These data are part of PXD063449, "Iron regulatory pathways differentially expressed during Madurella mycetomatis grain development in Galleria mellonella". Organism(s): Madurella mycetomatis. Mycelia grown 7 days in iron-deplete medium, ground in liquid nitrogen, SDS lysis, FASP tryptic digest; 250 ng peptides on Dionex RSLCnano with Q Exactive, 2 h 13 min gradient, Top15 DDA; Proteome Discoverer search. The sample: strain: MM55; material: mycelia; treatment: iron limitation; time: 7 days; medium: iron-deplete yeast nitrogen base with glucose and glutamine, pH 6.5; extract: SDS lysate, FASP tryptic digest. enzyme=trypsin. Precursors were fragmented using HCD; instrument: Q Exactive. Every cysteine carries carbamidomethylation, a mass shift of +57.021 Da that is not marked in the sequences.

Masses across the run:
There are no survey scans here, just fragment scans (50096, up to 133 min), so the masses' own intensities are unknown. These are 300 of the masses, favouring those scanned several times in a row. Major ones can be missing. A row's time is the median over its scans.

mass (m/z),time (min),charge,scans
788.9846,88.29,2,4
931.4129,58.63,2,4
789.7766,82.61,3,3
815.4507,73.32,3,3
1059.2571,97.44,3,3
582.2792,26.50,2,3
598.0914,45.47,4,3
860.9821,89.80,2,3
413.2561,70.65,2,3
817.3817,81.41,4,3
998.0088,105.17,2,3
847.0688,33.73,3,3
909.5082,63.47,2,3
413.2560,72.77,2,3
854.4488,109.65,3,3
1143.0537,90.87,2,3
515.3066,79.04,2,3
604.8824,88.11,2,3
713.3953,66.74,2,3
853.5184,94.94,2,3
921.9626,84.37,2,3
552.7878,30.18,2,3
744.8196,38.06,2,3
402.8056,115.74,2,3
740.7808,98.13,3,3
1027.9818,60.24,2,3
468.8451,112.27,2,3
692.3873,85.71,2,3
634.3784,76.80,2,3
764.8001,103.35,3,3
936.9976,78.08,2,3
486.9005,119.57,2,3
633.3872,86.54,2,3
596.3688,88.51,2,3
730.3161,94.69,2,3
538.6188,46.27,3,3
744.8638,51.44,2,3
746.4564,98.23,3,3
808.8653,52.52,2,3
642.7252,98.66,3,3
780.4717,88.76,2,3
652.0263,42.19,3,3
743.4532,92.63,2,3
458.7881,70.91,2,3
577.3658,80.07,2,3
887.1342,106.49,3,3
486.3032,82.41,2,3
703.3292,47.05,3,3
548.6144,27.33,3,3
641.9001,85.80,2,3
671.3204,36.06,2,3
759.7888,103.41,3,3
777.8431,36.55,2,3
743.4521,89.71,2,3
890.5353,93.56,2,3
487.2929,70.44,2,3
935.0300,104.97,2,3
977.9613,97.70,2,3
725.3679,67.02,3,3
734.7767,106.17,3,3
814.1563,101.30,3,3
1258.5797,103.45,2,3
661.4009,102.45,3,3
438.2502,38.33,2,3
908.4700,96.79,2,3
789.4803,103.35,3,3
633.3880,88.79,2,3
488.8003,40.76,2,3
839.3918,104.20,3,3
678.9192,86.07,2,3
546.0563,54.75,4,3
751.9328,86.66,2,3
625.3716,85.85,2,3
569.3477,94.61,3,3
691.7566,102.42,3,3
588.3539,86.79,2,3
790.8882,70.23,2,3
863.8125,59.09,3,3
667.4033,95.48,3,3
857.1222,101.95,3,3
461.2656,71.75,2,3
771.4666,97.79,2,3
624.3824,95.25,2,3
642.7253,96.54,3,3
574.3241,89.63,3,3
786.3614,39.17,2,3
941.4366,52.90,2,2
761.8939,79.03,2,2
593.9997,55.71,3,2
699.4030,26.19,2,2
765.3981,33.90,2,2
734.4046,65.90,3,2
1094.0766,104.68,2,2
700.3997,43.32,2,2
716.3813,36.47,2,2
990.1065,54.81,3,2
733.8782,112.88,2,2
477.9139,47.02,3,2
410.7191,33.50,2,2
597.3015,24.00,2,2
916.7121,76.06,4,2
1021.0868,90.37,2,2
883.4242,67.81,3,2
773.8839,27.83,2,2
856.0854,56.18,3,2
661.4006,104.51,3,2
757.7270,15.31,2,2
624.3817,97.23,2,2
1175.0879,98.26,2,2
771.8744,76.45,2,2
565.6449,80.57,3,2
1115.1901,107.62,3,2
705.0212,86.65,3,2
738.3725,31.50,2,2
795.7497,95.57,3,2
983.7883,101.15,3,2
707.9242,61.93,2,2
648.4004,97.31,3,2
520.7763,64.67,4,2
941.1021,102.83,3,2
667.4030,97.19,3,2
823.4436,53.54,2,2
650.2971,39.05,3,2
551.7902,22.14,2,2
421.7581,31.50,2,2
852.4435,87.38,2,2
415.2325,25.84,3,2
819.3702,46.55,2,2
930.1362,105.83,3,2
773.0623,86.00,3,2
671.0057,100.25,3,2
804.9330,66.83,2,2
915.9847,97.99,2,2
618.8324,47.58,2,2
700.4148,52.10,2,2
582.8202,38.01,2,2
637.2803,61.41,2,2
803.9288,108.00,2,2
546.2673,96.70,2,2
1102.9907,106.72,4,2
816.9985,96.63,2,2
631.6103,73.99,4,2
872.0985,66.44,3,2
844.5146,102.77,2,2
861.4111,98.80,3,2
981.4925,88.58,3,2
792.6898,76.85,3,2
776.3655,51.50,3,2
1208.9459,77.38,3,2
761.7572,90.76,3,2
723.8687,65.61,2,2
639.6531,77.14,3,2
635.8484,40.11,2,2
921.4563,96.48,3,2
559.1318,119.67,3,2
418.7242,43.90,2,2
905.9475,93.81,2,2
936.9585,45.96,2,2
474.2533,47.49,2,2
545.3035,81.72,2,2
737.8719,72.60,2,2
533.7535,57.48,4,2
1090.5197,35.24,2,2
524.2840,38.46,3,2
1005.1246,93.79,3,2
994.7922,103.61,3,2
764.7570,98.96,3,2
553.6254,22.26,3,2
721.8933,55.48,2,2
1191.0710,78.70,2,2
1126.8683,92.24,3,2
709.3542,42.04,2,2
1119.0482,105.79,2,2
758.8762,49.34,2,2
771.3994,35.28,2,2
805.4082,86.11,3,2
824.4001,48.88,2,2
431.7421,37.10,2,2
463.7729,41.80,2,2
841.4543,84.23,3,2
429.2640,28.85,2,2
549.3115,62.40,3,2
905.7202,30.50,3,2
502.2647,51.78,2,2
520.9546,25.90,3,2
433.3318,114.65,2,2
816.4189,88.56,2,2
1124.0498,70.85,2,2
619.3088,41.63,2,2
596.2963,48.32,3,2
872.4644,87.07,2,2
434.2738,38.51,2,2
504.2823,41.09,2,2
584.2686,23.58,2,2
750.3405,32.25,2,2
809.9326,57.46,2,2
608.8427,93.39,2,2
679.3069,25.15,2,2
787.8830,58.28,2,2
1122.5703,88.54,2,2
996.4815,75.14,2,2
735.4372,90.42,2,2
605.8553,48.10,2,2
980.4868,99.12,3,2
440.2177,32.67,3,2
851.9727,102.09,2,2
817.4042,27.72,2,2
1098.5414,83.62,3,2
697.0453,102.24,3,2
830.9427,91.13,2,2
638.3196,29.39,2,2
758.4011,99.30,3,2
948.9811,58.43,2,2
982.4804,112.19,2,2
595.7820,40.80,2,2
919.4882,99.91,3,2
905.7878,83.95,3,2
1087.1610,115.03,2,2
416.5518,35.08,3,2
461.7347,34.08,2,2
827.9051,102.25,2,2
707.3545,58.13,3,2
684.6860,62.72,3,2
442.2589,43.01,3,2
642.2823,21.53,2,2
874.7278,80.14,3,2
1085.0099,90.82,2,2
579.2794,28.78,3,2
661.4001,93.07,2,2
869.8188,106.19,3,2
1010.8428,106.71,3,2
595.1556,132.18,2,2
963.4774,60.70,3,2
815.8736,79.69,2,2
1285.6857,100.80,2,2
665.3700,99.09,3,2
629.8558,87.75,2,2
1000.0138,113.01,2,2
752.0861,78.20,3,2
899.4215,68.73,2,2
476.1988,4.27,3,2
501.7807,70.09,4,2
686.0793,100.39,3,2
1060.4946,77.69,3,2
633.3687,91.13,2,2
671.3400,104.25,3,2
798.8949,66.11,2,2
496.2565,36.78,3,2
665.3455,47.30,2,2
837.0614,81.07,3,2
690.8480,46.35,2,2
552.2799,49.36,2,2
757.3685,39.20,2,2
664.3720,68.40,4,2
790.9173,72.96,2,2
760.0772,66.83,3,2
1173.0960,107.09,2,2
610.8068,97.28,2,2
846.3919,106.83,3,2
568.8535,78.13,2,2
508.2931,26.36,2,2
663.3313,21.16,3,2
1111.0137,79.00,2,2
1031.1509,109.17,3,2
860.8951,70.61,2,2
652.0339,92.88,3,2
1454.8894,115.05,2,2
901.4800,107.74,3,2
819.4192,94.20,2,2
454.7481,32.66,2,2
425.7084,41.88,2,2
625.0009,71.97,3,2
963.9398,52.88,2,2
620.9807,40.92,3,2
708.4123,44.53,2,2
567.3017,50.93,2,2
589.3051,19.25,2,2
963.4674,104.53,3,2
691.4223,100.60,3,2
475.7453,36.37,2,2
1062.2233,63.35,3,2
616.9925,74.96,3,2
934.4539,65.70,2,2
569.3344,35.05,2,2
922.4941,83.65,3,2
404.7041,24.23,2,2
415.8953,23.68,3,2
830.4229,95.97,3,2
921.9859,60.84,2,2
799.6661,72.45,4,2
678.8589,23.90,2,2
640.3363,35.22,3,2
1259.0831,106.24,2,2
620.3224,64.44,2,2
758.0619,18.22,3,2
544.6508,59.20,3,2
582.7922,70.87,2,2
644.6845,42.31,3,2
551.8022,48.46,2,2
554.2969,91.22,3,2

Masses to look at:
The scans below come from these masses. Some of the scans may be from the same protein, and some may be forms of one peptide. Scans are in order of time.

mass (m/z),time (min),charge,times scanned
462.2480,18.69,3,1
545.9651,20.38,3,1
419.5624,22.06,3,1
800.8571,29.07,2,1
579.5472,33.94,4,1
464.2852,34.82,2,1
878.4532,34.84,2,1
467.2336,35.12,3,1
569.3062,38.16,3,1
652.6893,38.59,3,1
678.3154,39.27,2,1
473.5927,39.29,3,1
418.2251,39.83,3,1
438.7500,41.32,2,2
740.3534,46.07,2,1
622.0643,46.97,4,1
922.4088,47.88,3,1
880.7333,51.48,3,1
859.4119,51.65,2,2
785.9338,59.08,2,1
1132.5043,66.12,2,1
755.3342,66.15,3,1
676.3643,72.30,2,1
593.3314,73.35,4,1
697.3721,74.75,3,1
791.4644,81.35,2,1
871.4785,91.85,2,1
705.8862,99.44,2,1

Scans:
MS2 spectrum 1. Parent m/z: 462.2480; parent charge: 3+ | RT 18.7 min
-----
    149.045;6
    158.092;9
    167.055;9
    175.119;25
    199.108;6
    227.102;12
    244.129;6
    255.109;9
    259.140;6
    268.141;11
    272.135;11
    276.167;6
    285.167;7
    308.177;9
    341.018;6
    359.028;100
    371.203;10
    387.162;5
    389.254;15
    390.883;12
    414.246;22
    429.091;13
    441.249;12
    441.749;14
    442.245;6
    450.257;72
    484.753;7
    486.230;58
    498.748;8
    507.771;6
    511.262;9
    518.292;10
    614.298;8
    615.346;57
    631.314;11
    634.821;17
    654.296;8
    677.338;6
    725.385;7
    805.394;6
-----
Putative peptide: VDRDQRPELTR, probability 99%
Peak identities:
  175.12 y1
  276.17 y2
  389.25 y3
  518.29 y4
  615.35 y5
  308.18 y5++
  450.26 y7++
  507.77 y8++
  390.88 y9+++
  371.20 b3
  486.23 b4
  498.75 b8++
  158.09 y1-NH3
  259.14 y2-NH3
  441.25 y7-H2O++
  634.82 y10-NH3++
  199.11 internal-PE-CO
  227.10 internal-PE
  272.14 internal-DR
  285.17 internal-QR
  387.16 internal-DRD
  511.26 internal-QRPE
  441.75 y7-H2O++ iso1

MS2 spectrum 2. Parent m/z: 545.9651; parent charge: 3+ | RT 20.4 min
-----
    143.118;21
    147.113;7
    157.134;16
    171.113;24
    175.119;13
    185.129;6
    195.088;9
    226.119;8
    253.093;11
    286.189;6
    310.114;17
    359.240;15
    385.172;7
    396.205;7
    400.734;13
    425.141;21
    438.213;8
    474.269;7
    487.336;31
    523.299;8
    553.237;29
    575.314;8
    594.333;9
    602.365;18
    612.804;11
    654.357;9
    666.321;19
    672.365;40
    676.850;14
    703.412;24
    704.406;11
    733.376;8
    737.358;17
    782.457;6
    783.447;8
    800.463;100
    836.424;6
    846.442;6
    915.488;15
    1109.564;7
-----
Putative peptide: not identified

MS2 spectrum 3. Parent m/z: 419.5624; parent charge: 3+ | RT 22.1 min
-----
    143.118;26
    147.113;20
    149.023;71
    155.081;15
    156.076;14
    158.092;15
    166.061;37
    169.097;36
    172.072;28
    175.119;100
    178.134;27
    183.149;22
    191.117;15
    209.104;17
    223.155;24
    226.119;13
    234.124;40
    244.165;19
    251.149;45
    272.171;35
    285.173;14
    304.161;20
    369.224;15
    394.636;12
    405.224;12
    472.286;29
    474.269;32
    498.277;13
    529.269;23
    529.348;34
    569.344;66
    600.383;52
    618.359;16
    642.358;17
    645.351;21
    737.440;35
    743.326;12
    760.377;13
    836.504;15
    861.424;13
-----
Putative peptide: GIKPTDFSHVR, probability 99%
Peak identities:
  175.12 y1
  498.28 y4
  645.35 y5
  760.38 y6
  861.42 y7
  158.09 y1-NH3
  143.12 a2

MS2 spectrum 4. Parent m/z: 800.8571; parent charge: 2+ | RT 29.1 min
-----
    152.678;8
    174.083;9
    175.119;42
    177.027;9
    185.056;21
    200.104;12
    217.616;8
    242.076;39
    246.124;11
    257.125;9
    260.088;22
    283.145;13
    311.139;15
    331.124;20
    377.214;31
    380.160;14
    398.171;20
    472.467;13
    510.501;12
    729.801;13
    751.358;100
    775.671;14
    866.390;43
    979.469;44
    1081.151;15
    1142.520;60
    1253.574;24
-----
Putative peptide: DSGAQYLDGTTDTTR, probability 99%
Peak identities:
  175.12 y1
  377.21 y3
  751.36 y7
  866.39 y8
  979.47 y9
  260.09 b3
  331.12 b4
  1253.57 y11-NH3
  185.06 b2-H2O
  242.08 b3-H2O
  200.10 internal-AQ
  257.13 internal-GAQ

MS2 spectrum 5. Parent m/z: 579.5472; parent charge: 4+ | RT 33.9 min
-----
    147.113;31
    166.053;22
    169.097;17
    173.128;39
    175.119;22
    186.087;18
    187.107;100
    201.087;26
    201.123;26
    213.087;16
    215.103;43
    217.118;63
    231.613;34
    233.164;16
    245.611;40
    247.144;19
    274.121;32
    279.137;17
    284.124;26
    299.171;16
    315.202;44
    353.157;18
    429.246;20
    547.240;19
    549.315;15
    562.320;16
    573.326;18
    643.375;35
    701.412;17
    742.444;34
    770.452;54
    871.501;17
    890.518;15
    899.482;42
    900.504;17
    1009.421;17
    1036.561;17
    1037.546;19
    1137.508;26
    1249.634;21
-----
Putative peptide: HGTGHGVGSYLNVHEGPIGIGTR, probability 90%
Peak identities:
  175.12 y1
  770.45 y8
  899.48 y9
  1036.56 y10
  353.16 b4
  245.61 b5++
  547.24 b6
  274.12 b6++
  429.25 y4-NH3
  284.12 internal-EGP

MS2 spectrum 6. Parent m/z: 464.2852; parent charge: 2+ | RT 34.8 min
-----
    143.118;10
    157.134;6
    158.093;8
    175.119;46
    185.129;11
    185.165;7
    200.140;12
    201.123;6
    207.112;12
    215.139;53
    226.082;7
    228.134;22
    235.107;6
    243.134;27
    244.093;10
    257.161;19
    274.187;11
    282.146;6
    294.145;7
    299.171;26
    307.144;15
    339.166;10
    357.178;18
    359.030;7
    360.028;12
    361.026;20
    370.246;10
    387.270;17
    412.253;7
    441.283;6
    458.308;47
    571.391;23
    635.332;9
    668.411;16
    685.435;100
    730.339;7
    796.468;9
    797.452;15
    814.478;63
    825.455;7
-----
Putative peptide: IENLALVR, probability 99%
Peak identities:
  175.12 y1
  274.19 y2
  387.27 y3
  458.31 y4
  571.39 y5
  685.44 y6
  814.48 y7
  243.13 b2
  357.18 b3
  158.09 y1-NH3
  257.16 y2-NH3
  370.25 y3-NH3
  441.28 y4-NH3
  668.41 y6-NH3
  796.47 y7-H2O
  797.45 y7-NH3
  339.17 b3-H2O
  215.14 a2
  157.13 internal-LA-CO
  185.13 internal-LA
  200.14 internal-NL-CO
  226.08 internal-EN-H2O
  228.13 internal-NL
  244.09 internal-EN
  299.17 internal-NLA
  412.25 internal-NLAL

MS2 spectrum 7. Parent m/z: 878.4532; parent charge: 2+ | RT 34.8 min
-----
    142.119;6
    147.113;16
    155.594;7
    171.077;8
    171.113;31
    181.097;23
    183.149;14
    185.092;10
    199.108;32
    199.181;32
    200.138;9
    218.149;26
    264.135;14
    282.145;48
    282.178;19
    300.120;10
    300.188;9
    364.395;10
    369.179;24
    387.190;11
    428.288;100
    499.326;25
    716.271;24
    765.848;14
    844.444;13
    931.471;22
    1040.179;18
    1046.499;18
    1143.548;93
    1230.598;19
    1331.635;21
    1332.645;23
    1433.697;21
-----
Putative peptide: IIPTTSPDSSEEAPLAK, probability 99%
Peak identities:
  147.11 y1
  218.15 y2
  428.29 y4
  499.33 y5
  844.44 y8
  931.47 y9
  1046.50 y10
  1143.55 y11
  1230.60 y12
  1331.64 y13
  200.14 y2-H2O
  199.18 a2
  171.11 internal-PT-CO
  181.10 internal-PT-H2O
  185.09 internal-SP
  199.11 internal-PT
  300.12 internal-SPD
  387.19 internal-PTTS
  1332.65 y13 iso1

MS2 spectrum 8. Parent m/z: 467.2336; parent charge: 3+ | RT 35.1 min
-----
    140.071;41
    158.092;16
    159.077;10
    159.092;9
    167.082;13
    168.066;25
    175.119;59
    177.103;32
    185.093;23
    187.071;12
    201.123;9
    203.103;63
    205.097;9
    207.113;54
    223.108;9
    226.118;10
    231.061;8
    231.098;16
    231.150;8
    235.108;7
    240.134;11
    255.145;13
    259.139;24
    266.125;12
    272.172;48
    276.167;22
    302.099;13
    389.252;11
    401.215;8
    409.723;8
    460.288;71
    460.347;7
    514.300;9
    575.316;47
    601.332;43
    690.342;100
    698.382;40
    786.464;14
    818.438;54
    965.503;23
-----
Putative peptide: TEGFFKDDALTR, probability 99%
Peak identities:
  175.12 y1
  276.17 y2
  389.25 y3
  460.29 y4
  575.32 y5
  690.34 y6
  818.44 y7
  409.72 y7++
  965.50 y8
  231.10 b2
  158.09 y1-NH3
  259.14 y2-NH3
  203.10 a2
  159.08 internal-EG-CO
  177.10 internal-GF-CO
  187.07 internal-EG
  205.10 internal-GF
  231.06 internal-DD
  302.10 internal-DDA

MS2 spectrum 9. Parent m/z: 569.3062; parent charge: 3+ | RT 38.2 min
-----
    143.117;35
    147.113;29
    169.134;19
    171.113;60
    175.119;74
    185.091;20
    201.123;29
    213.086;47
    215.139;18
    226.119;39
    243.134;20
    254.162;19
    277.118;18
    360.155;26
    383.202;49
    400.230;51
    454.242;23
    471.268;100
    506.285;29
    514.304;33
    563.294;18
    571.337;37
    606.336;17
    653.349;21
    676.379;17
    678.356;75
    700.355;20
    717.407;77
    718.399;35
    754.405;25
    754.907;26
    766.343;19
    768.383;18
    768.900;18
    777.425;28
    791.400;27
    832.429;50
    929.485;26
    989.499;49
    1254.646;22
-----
Putative peptide: TPPRPEVPDFVAPQR, probability 99%
Peak identities:
  175.12 y1
  400.23 y3
  471.27 y4
  717.41 y6
  832.43 y7
  929.49 y8
  1254.65 y11
  754.41 y13++
  678.36 b6
  777.43 b7
  989.50 b9
  383.20 y3-NH3
  454.24 y4-NH3
  171.11 a2
  185.09 internal-PD-CO
  213.09 internal-PD
  226.12 internal-PQ
  254.16 internal-PR
  360.16 internal-PDF
  676.38 internal-PPRPEV
  754.91 y13++ iso1

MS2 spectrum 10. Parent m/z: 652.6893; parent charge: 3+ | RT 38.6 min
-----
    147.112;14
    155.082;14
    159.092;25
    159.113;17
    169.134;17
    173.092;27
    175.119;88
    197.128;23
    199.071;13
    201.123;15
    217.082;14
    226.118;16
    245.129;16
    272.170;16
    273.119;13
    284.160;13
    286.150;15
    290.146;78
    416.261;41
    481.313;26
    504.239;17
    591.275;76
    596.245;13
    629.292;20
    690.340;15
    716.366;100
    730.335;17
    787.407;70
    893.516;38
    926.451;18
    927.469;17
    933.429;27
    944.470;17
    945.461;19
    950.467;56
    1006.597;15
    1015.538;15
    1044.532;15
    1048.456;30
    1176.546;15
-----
Putative peptide: AAKPIPVSELYAGQDIQR, probability 90%
Peak identities:
  175.12 y1
  416.26 y3
  716.37 y6
  787.41 y7
  950.47 y8
  481.31 b5
  893.52 b9
  1006.60 b10
  286.15 y2-NH3
  169.13 internal-PV-CO
  197.13 internal-PV
  199.07 internal-SE-H2O
  217.08 internal-SE
  284.16 internal-PVS

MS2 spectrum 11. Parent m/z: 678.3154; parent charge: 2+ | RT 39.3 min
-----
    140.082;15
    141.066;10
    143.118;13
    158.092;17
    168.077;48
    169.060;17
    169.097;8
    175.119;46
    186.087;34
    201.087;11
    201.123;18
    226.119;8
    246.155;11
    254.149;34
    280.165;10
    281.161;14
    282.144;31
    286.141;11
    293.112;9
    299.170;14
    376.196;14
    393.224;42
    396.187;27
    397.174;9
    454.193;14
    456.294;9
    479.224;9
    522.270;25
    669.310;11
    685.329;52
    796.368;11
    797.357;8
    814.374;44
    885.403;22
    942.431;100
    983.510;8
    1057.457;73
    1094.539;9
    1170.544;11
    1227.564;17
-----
Putative peptide: QGIDGAEYEFAR, probability 99%
Peak identities:
  175.12 y1
  246.16 y2
  393.22 y3
  522.27 y4
  685.33 y5
  814.37 y6
  885.40 y7
  942.43 y8
  1057.46 y9
  1170.54 y10
  1227.56 y11
  186.09 b2
  299.17 b3
  376.20 y3-NH3
  796.37 y6-H2O
  168.08 b2-H2O
  169.06 b2-NH3
  281.16 b3-H2O
  282.14 b3-NH3
  396.19 b4-H2O
  397.17 b4-NH3
  454.19 b5-NH3
  158.09 a2
  669.31 precursor-H2O++
  201.09 internal-AE
  286.14 internal-GID
  293.11 internal-EY

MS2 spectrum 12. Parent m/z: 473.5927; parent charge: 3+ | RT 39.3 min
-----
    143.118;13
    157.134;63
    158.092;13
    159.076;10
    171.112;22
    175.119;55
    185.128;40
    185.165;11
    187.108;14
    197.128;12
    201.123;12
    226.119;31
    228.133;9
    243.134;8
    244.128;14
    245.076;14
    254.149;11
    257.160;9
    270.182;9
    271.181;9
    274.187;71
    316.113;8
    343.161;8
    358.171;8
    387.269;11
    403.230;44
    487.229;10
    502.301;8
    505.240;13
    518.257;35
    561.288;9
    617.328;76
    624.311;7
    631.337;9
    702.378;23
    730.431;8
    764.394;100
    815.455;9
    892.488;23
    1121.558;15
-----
Putative peptide: LALGGDKFVDEVR, probability 99%
Peak identities:
  175.12 y1
  274.19 y2
  403.23 y3
  518.26 y4
  617.33 y5
  764.39 y6
  892.49 y7
  1121.56 y10
  561.29 y10++
  185.13 b2
  158.09 y1-NH3
  257.16 y2-NH3
  157.13 a2
  143.12 internal-LG-CO
  171.11 internal-LG
  228.13 internal-LGG
  244.13 internal-DK
  245.08 internal-DE
  343.16 internal-LGGD
  358.17 internal-GGDK

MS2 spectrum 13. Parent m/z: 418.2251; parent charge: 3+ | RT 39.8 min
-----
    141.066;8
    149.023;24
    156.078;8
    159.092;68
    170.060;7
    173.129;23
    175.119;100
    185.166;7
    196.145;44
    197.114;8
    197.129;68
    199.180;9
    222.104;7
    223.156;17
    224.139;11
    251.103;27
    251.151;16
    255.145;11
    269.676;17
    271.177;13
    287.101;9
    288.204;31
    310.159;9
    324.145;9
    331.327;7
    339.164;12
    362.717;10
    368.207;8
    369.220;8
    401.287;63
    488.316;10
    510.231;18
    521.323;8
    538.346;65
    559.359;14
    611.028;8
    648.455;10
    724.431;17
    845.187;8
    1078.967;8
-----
Putative peptide: QLDGNWHLLR with an M+1 precursor, probability 99%
Peak identities:
  175.12 y1
  288.20 y2
  401.29 y3
  538.35 y4
  269.68 y4++
  724.43 y5
  362.72 y5++
  271.18 y2-NH3
  521.32 y4-NH3
  224.14 b2-H2O
  339.16 b3-H2O
  510.23 b5-H2O
  223.16 internal-HL-CO
  251.15 internal-HL
  287.10 internal-DGN
  324.15 internal-WH
  159.09 immonium W

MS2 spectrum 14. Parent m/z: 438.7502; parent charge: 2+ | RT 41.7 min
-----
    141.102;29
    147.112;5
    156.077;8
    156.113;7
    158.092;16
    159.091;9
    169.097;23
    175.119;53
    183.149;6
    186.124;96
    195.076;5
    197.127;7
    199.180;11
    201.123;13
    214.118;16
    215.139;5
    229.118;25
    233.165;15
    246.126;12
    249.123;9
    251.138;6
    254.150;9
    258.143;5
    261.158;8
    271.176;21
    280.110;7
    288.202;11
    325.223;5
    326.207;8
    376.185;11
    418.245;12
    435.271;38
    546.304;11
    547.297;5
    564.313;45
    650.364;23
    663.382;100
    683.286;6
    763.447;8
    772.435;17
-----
Putative peptide: NVVEFLR, probability 99%
Peak identities:
  175.12 y1
  288.20 y2
  435.27 y3
  564.31 y4
  663.38 y5
  214.12 b2
  158.09 y1-NH3
  271.18 y2-NH3
  418.25 y3-NH3
  546.30 y4-H2O
  186.12 a2
  201.12 internal-VE-CO
  229.12 internal-VE
  233.17 internal-FL-CO
  261.16 internal-FL
  376.19 internal-VEF

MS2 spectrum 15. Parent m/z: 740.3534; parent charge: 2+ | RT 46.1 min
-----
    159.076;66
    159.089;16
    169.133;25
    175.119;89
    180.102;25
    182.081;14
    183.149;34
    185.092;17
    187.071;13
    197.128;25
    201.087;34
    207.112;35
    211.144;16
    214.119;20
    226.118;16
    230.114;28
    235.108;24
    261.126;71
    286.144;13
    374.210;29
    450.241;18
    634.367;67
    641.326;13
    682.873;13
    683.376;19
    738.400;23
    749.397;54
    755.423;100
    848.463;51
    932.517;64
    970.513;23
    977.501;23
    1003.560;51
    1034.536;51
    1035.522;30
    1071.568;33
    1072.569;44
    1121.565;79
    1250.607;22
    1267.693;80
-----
Putative peptide: SAAESGEVDALFQR, probability 90%
Peak identities:
  175.12 y1
  450.24 y3
  634.37 y5
  749.40 y6
  848.46 y7
  977.50 y8
  1034.54 y9
  1121.57 y10
  1250.61 y11
  159.08 b2
  230.11 b3

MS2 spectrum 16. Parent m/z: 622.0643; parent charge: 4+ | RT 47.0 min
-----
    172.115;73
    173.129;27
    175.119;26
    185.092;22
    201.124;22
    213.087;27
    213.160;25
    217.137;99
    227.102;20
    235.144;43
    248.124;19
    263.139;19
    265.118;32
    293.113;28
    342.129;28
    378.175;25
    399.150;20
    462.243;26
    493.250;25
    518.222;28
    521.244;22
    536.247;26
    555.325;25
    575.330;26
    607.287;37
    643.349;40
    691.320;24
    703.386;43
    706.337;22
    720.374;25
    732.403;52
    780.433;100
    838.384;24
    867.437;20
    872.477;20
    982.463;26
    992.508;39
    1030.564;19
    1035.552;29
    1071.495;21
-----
Putative peptide: MIPLHNLQPEDGFPDPQTGHLK with an M+1 precursor, probability 60%
Peak identities:
  555.33 y5
  780.43 y7
  992.51 y9
  217.14 a2
  342.13 internal-PED
  399.15 internal-PEDG
  462.24 internal-PLHN
  493.25 internal-HNLQ
  521.24 internal-PQTGH
  575.33 internal-PLHNL
  703.39 internal-PLHNLQ

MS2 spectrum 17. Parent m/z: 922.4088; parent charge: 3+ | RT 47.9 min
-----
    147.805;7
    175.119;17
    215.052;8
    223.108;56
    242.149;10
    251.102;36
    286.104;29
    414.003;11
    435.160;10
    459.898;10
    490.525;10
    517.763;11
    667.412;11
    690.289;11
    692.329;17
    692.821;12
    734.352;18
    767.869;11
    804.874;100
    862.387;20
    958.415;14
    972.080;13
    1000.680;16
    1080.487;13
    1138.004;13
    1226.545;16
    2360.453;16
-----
Putative peptide: SYIQNTYGDDPERYAEECATLNR, probability 90%
Peak identities:
  175.12 y1
  1226.55 y10
  804.87 y13++
  862.39 y14++
  251.10 b2
  223.11 a2
  242.15 internal-IQ

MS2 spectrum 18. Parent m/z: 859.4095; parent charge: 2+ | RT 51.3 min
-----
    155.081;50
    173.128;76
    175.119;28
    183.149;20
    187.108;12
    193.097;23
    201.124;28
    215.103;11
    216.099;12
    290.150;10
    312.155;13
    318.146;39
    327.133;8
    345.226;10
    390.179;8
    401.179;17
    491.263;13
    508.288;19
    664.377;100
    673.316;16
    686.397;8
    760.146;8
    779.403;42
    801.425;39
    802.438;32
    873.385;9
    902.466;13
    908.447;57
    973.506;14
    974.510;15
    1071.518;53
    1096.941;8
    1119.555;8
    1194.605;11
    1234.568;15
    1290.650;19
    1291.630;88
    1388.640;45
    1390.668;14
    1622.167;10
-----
Putative peptide: SIEPGYYEDGVYGIR, probability 99%
Peak identities:
  175.12 y1
  345.23 y3
  508.29 y4
  664.38 y6
  779.40 y7
  908.45 y8
  1071.52 y9
  1234.57 y10
  1388.64 y12
  201.12 b2
  491.26 y4-NH3
  312.16 b3-H2O
  173.13 a2
  155.08 internal-PG
  318.15 internal-PGY
  327.13 internal-YY

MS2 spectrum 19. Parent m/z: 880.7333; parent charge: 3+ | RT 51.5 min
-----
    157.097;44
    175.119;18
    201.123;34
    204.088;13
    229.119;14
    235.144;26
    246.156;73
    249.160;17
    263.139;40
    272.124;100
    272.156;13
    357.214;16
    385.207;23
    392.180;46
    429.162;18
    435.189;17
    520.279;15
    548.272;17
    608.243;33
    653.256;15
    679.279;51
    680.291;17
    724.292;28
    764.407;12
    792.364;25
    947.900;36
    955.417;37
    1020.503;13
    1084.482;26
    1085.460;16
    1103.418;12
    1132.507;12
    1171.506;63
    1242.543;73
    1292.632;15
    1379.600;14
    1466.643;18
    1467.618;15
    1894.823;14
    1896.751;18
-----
Putative peptide: GVDIYVVPSEDSHASEYIASCDAR, probability 99%
Peak identities:
  175.12 y1
  246.16 y2
  608.24 y5
  679.28 y6
  792.36 y7
  955.42 y8
  1084.48 y9
  1171.51 y10
  1242.54 y11
  1379.60 y12
  1466.64 y13
  947.90 y17++
  157.10 b2
  272.12 b3
  385.21 b4
  548.27 b5
  357.21 a4
  520.28 a5
  201.12 internal-DI-CO
  229.12 internal-DI
  235.14 internal-YV-CO
  263.14 internal-YV
  392.18 internal-DIY
  429.16 internal-PSED
  653.26 internal-PSEDSH

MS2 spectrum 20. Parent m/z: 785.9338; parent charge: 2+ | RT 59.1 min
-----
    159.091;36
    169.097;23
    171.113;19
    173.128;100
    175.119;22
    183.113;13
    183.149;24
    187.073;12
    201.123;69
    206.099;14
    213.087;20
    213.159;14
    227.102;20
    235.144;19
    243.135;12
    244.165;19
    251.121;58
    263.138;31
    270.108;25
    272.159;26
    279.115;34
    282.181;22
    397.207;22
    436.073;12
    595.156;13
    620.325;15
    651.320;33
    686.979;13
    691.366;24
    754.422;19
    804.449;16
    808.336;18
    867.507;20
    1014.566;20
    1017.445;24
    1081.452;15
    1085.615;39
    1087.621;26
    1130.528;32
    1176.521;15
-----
Putative peptide: TVAVDPALIASSVAEK, probability 80%
Peak identities:
  620.33 y6
  691.37 y7
  804.45 y8
  1085.62 y11
  201.12 b2
  272.16 b3
  183.11 b2-H2O
  173.13 a2
  244.17 a3
  282.18 internal-PAL
  397.21 internal-DPAL

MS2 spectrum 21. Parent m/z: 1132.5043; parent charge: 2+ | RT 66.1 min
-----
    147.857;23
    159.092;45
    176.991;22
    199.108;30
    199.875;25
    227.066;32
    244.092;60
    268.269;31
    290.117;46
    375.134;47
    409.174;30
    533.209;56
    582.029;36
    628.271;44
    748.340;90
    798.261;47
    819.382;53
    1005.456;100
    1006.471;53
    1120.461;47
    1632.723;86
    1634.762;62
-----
Putative peptide: TGMQDVPTWQDWAAEESAGGK, probability 90%
Peak identities:
  748.34 y8
  819.38 y9
  1005.46 y10
  1632.72 y15
  290.12 b3
  533.21 b5
  199.11 internal-PT
  244.09 internal-QD
  375.13 internal-MQD
  628.27 internal-PTWQD
  159.09 immonium W

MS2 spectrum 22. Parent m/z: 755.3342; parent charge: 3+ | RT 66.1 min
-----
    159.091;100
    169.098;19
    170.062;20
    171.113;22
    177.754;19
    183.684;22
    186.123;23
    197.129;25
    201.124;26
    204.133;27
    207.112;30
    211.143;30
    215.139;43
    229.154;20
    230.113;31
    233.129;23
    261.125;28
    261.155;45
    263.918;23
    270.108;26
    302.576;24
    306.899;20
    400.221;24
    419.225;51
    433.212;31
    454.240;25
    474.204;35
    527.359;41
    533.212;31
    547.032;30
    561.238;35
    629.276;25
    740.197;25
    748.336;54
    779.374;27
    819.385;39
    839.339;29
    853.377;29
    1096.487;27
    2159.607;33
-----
Same neutral mass as scan 21, in a different charge state and at about the same time. Shared peaks include scan 21's b5, y8 and y9.
Putative peptide: TGMQDVPTWQDWAAEESAGGK, probability 90%
Peak identities:
  204.13 y2
  261.16 y3
  419.23 y5
  748.34 y8
  819.39 y9
  533.21 b5
  186.12 y2-H2O
  474.20 internal-MQDV
  159.09 immonium W

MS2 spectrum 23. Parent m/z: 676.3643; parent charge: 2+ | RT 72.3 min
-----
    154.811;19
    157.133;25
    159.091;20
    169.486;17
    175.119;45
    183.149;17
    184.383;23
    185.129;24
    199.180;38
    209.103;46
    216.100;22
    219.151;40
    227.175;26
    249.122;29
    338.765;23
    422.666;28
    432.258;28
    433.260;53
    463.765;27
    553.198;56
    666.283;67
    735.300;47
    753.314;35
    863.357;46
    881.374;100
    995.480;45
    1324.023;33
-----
Putative peptide: AHNDDISQILIL, probability 85%
Peak identities:
  209.10 b2
  553.20 b5
  666.28 b6
  753.31 b7
  881.37 b8
  227.18 y2-H2O
  735.30 b7-H2O
  863.36 b8-H2O
  216.10 internal-SQ

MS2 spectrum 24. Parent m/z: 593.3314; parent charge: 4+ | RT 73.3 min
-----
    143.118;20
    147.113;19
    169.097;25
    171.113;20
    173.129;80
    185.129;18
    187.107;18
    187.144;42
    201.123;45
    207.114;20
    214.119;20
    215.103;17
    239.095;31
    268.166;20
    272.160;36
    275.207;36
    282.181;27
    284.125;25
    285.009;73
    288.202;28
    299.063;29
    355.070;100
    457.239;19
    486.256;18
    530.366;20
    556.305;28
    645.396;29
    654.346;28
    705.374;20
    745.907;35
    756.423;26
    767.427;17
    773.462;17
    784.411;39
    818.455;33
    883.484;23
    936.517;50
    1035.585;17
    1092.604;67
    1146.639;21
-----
Putative peptide: TVAVDPALIASSVAEKLDESVKK, probability 99%
Peak identities:
  147.11 y1
  275.21 y2
  705.37 y6
  818.46 y7
  1146.64 y10
  745.91 y14++
  201.12 b2
  272.16 b3
  486.26 b5
  654.35 b7
  767.43 b8
  173.13 a2
  282.18 internal-PAL
  284.13 internal-DPA
Further peaks fit a co-eluting peptide: VDKNVLDVLATIGVYQDGVVKK, 4+, precursor 594.09. Ions: b2 215.10, b4 457.24, y5 530.37, b5 556.31, y6 645.40, b8 883.48, y8 936.52, y9 1035.59, y10 1092.60

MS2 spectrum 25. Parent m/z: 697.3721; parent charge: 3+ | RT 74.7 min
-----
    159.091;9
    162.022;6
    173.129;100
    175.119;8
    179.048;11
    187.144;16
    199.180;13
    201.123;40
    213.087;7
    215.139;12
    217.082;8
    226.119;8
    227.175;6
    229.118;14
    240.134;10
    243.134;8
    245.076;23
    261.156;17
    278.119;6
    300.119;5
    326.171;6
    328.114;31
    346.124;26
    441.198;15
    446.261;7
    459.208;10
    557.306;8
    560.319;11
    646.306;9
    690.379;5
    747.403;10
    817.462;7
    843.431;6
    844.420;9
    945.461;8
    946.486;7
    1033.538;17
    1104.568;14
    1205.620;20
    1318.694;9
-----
Putative peptide: SLIDETLLTASEKEWLNK, probability 99%
Peak identities:
  261.16 y2
  560.32 y4
  817.46 y6
  946.49 y7
  1033.54 y8
  1104.57 y9
  1205.62 y10
  1318.69 y11
  201.12 b2
  173.13 a2
  187.14 internal-TL-CO
  199.18 internal-LI-CO
  215.14 internal-TL
  217.08 internal-SE
  227.18 internal-LI
  229.12 internal-ID
  245.08 internal-DE
  328.11 internal-DET-H2O
  346.12 internal-DET
  459.21 internal-IDET
  557.31 internal-KEWL
  159.09 immonium W

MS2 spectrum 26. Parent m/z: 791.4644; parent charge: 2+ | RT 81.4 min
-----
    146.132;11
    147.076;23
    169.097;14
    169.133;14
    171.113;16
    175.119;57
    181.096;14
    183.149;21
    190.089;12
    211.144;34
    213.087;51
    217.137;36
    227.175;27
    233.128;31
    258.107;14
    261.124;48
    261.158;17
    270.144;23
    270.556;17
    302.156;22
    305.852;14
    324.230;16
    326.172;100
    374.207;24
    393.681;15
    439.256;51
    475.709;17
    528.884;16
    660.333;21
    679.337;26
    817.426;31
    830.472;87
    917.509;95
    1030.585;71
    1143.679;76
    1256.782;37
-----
Putative peptide: DPIILLSPSASSLLR, probability 99%
Peak identities:
  175.12 y1
  830.47 y8
  917.51 y9
  1030.59 y10
  1143.68 y11
  213.09 b2
  326.17 b3
  439.26 b4
  183.15 internal-PI-CO
  211.14 internal-PI
  227.18 internal-II
  324.23 internal-PII

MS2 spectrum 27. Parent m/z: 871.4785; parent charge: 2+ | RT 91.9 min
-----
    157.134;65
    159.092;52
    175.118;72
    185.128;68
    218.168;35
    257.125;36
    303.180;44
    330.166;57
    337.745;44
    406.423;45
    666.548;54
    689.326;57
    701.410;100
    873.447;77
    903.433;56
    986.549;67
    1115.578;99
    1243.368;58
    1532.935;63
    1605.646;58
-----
Putative peptide: ALLTDIELGDLWVGAR, probability 90%
Peak identities:
  175.12 y1
  303.18 y3
  701.41 y6
  873.45 y8
  986.55 y9
  1115.58 y10
  185.13 b2
  157.13 a2
  330.17 internal-LTD
  159.09 immonium W

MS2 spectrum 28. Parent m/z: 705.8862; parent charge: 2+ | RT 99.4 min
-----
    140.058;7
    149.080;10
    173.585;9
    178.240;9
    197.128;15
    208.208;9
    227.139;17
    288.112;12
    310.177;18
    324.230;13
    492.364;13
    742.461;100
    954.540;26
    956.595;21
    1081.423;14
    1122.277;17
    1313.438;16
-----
Putative peptide: [Acetyl]-ALTEPDPLLMLR, probability 90%
Peak identities:
  742.46 y6
  954.54 y8
  227.14 b2
  310.18 b3-H2O
  324.23 internal-PLL

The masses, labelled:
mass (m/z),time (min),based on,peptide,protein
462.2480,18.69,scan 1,VDRDQRPELTR,Protein transport protein Sec24-like CEF (A0A175WBX8)
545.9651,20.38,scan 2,unlabelled,-
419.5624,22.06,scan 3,GIKPTDFSHVR,Cell division control protein 73 (A0A175VSC3)
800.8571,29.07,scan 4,DSGAQYLDGTTDTTR,Probable Xaa-Pro aminopeptidase P (A0A175W534)
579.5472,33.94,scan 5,HGTGHGVGSYLNVHEGPIGIGTR,Probable Xaa-Pro aminopeptidase P (A0A175W534)
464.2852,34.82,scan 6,IENLALVR,Probable Xaa-Pro aminopeptidase P (A0A175W534)
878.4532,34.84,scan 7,IIPTTSPDSSEEAPLAK,Cell division control protein 73 (A0A175VSC3)
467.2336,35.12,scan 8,TEGFFKDDALTR,Probable Xaa-Pro aminopeptidase P (A0A175W534)
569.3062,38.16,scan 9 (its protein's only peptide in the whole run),TPPRPEVPDFVAPQR,Luciferase domain-containing protein (A0A175VSQ2) (rests on one peptide)
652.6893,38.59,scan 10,AAKPIPVSELYAGQDIQR,BRO domain-containing protein 1 (A0A175W0A9)
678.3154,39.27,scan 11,QGIDGAEYEFAR,Protein transport protein Sec24-like CEF (A0A175WBX8)
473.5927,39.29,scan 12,LALGGDKFVDEVR,Probable Xaa-Pro aminopeptidase P (A0A175W534)
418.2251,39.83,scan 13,QLDGNWHLLR with an M+1 precursor,Probable Xaa-Pro aminopeptidase P (A0A175W534)
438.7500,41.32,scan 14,NVVEFLR,Protein transport protein Sec24-like CEF (A0A175WBX8)
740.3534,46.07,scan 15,SAAESGEVDALFQR,BRO domain-containing protein 1 (A0A175W0A9)
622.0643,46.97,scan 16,MIPLHNLQPEDGFPDPQTGHLK with an M+1 precursor (uncertain),"Protein transport protein Sec24-like CEF (A0A175WBX8), if the peptide is right"
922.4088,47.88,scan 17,SYIQNTYGDDPERYAEECATLNR,BRO domain-containing protein 1 (A0A175W0A9)
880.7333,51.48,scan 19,GVDIYVVPSEDSHASEYIASCDAR,Probable Xaa-Pro aminopeptidase P (A0A175W534)
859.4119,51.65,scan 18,SIEPGYYEDGVYGIR,Probable Xaa-Pro aminopeptidase P (A0A175W534)
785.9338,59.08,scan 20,TVAVDPALIASSVAEK (uncertain),"Probable Xaa-Pro aminopeptidase P (A0A175W534), if the peptide is right"
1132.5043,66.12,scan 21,TGMQDVPTWQDWAAEESAGGK,Probable Xaa-Pro aminopeptidase P (A0A175W534)
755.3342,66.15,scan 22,TGMQDVPTWQDWAAEESAGGK,Probable Xaa-Pro aminopeptidase P (A0A175W534)
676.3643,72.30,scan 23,AHNDDISQILIL,BRO domain-containing protein 1 (A0A175W0A9)
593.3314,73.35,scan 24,TVAVDPALIASSVAEKLDESVKK,Probable Xaa-Pro aminopeptidase P (A0A175W534)
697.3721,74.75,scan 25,SLIDETLLTASEKEWLNK,Probable Xaa-Pro aminopeptidase P (A0A175W534)
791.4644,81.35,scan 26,DPIILLSPSASSLLR,Cell division control protein 73 (A0A175VSC3)
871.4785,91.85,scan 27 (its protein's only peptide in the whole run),ALLTDIELGDLWVGAR,Transcription-associated protein 1 (A0A175W695) (rests on one peptide)
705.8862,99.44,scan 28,[Acetyl]-ALTEPDPLLMLR,Cell division control protein 73 (A0A175VSC3)

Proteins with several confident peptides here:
- Scans 1, 11 and 14: 3 peptides of Protein transport protein Sec24-like CEF (MMYC01_203829, A0A175WBX8). These scans cover residues 364-374, 941-947 and 962-973 of its 1026 residues. Scan 16 may belong here too.
- Scans 3, 7, 26 and 28: 4 peptides of Cell division control protein 73 (MMYC01_208964, A0A175VSC3). These scans cover residues 2-13, 22-38, 189-199 and 237-251 of its 412 residues.
- Scans 4, 5, 6, 8, 12, 13, 18, 19, 21, 22, 24 and 25: 11 peptides of Probable Xaa-Pro aminopeptidase P (MMYC01_202579, A0A175W534). These scans cover residues 75-98, 134-187, 349-361, 466-480, 536-558, 573-595, 622-639 and 648-659 of its 669 residues. Scan 20 may belong here too.
- Scans 10, 15, 17 and 23: 4 peptides of BRO domain-containing protein 1 (MMYC01_205249, A0A175W0A9). These scans cover residues 25-47, 346-363, 542-555 and 619-630 of its 991 residues.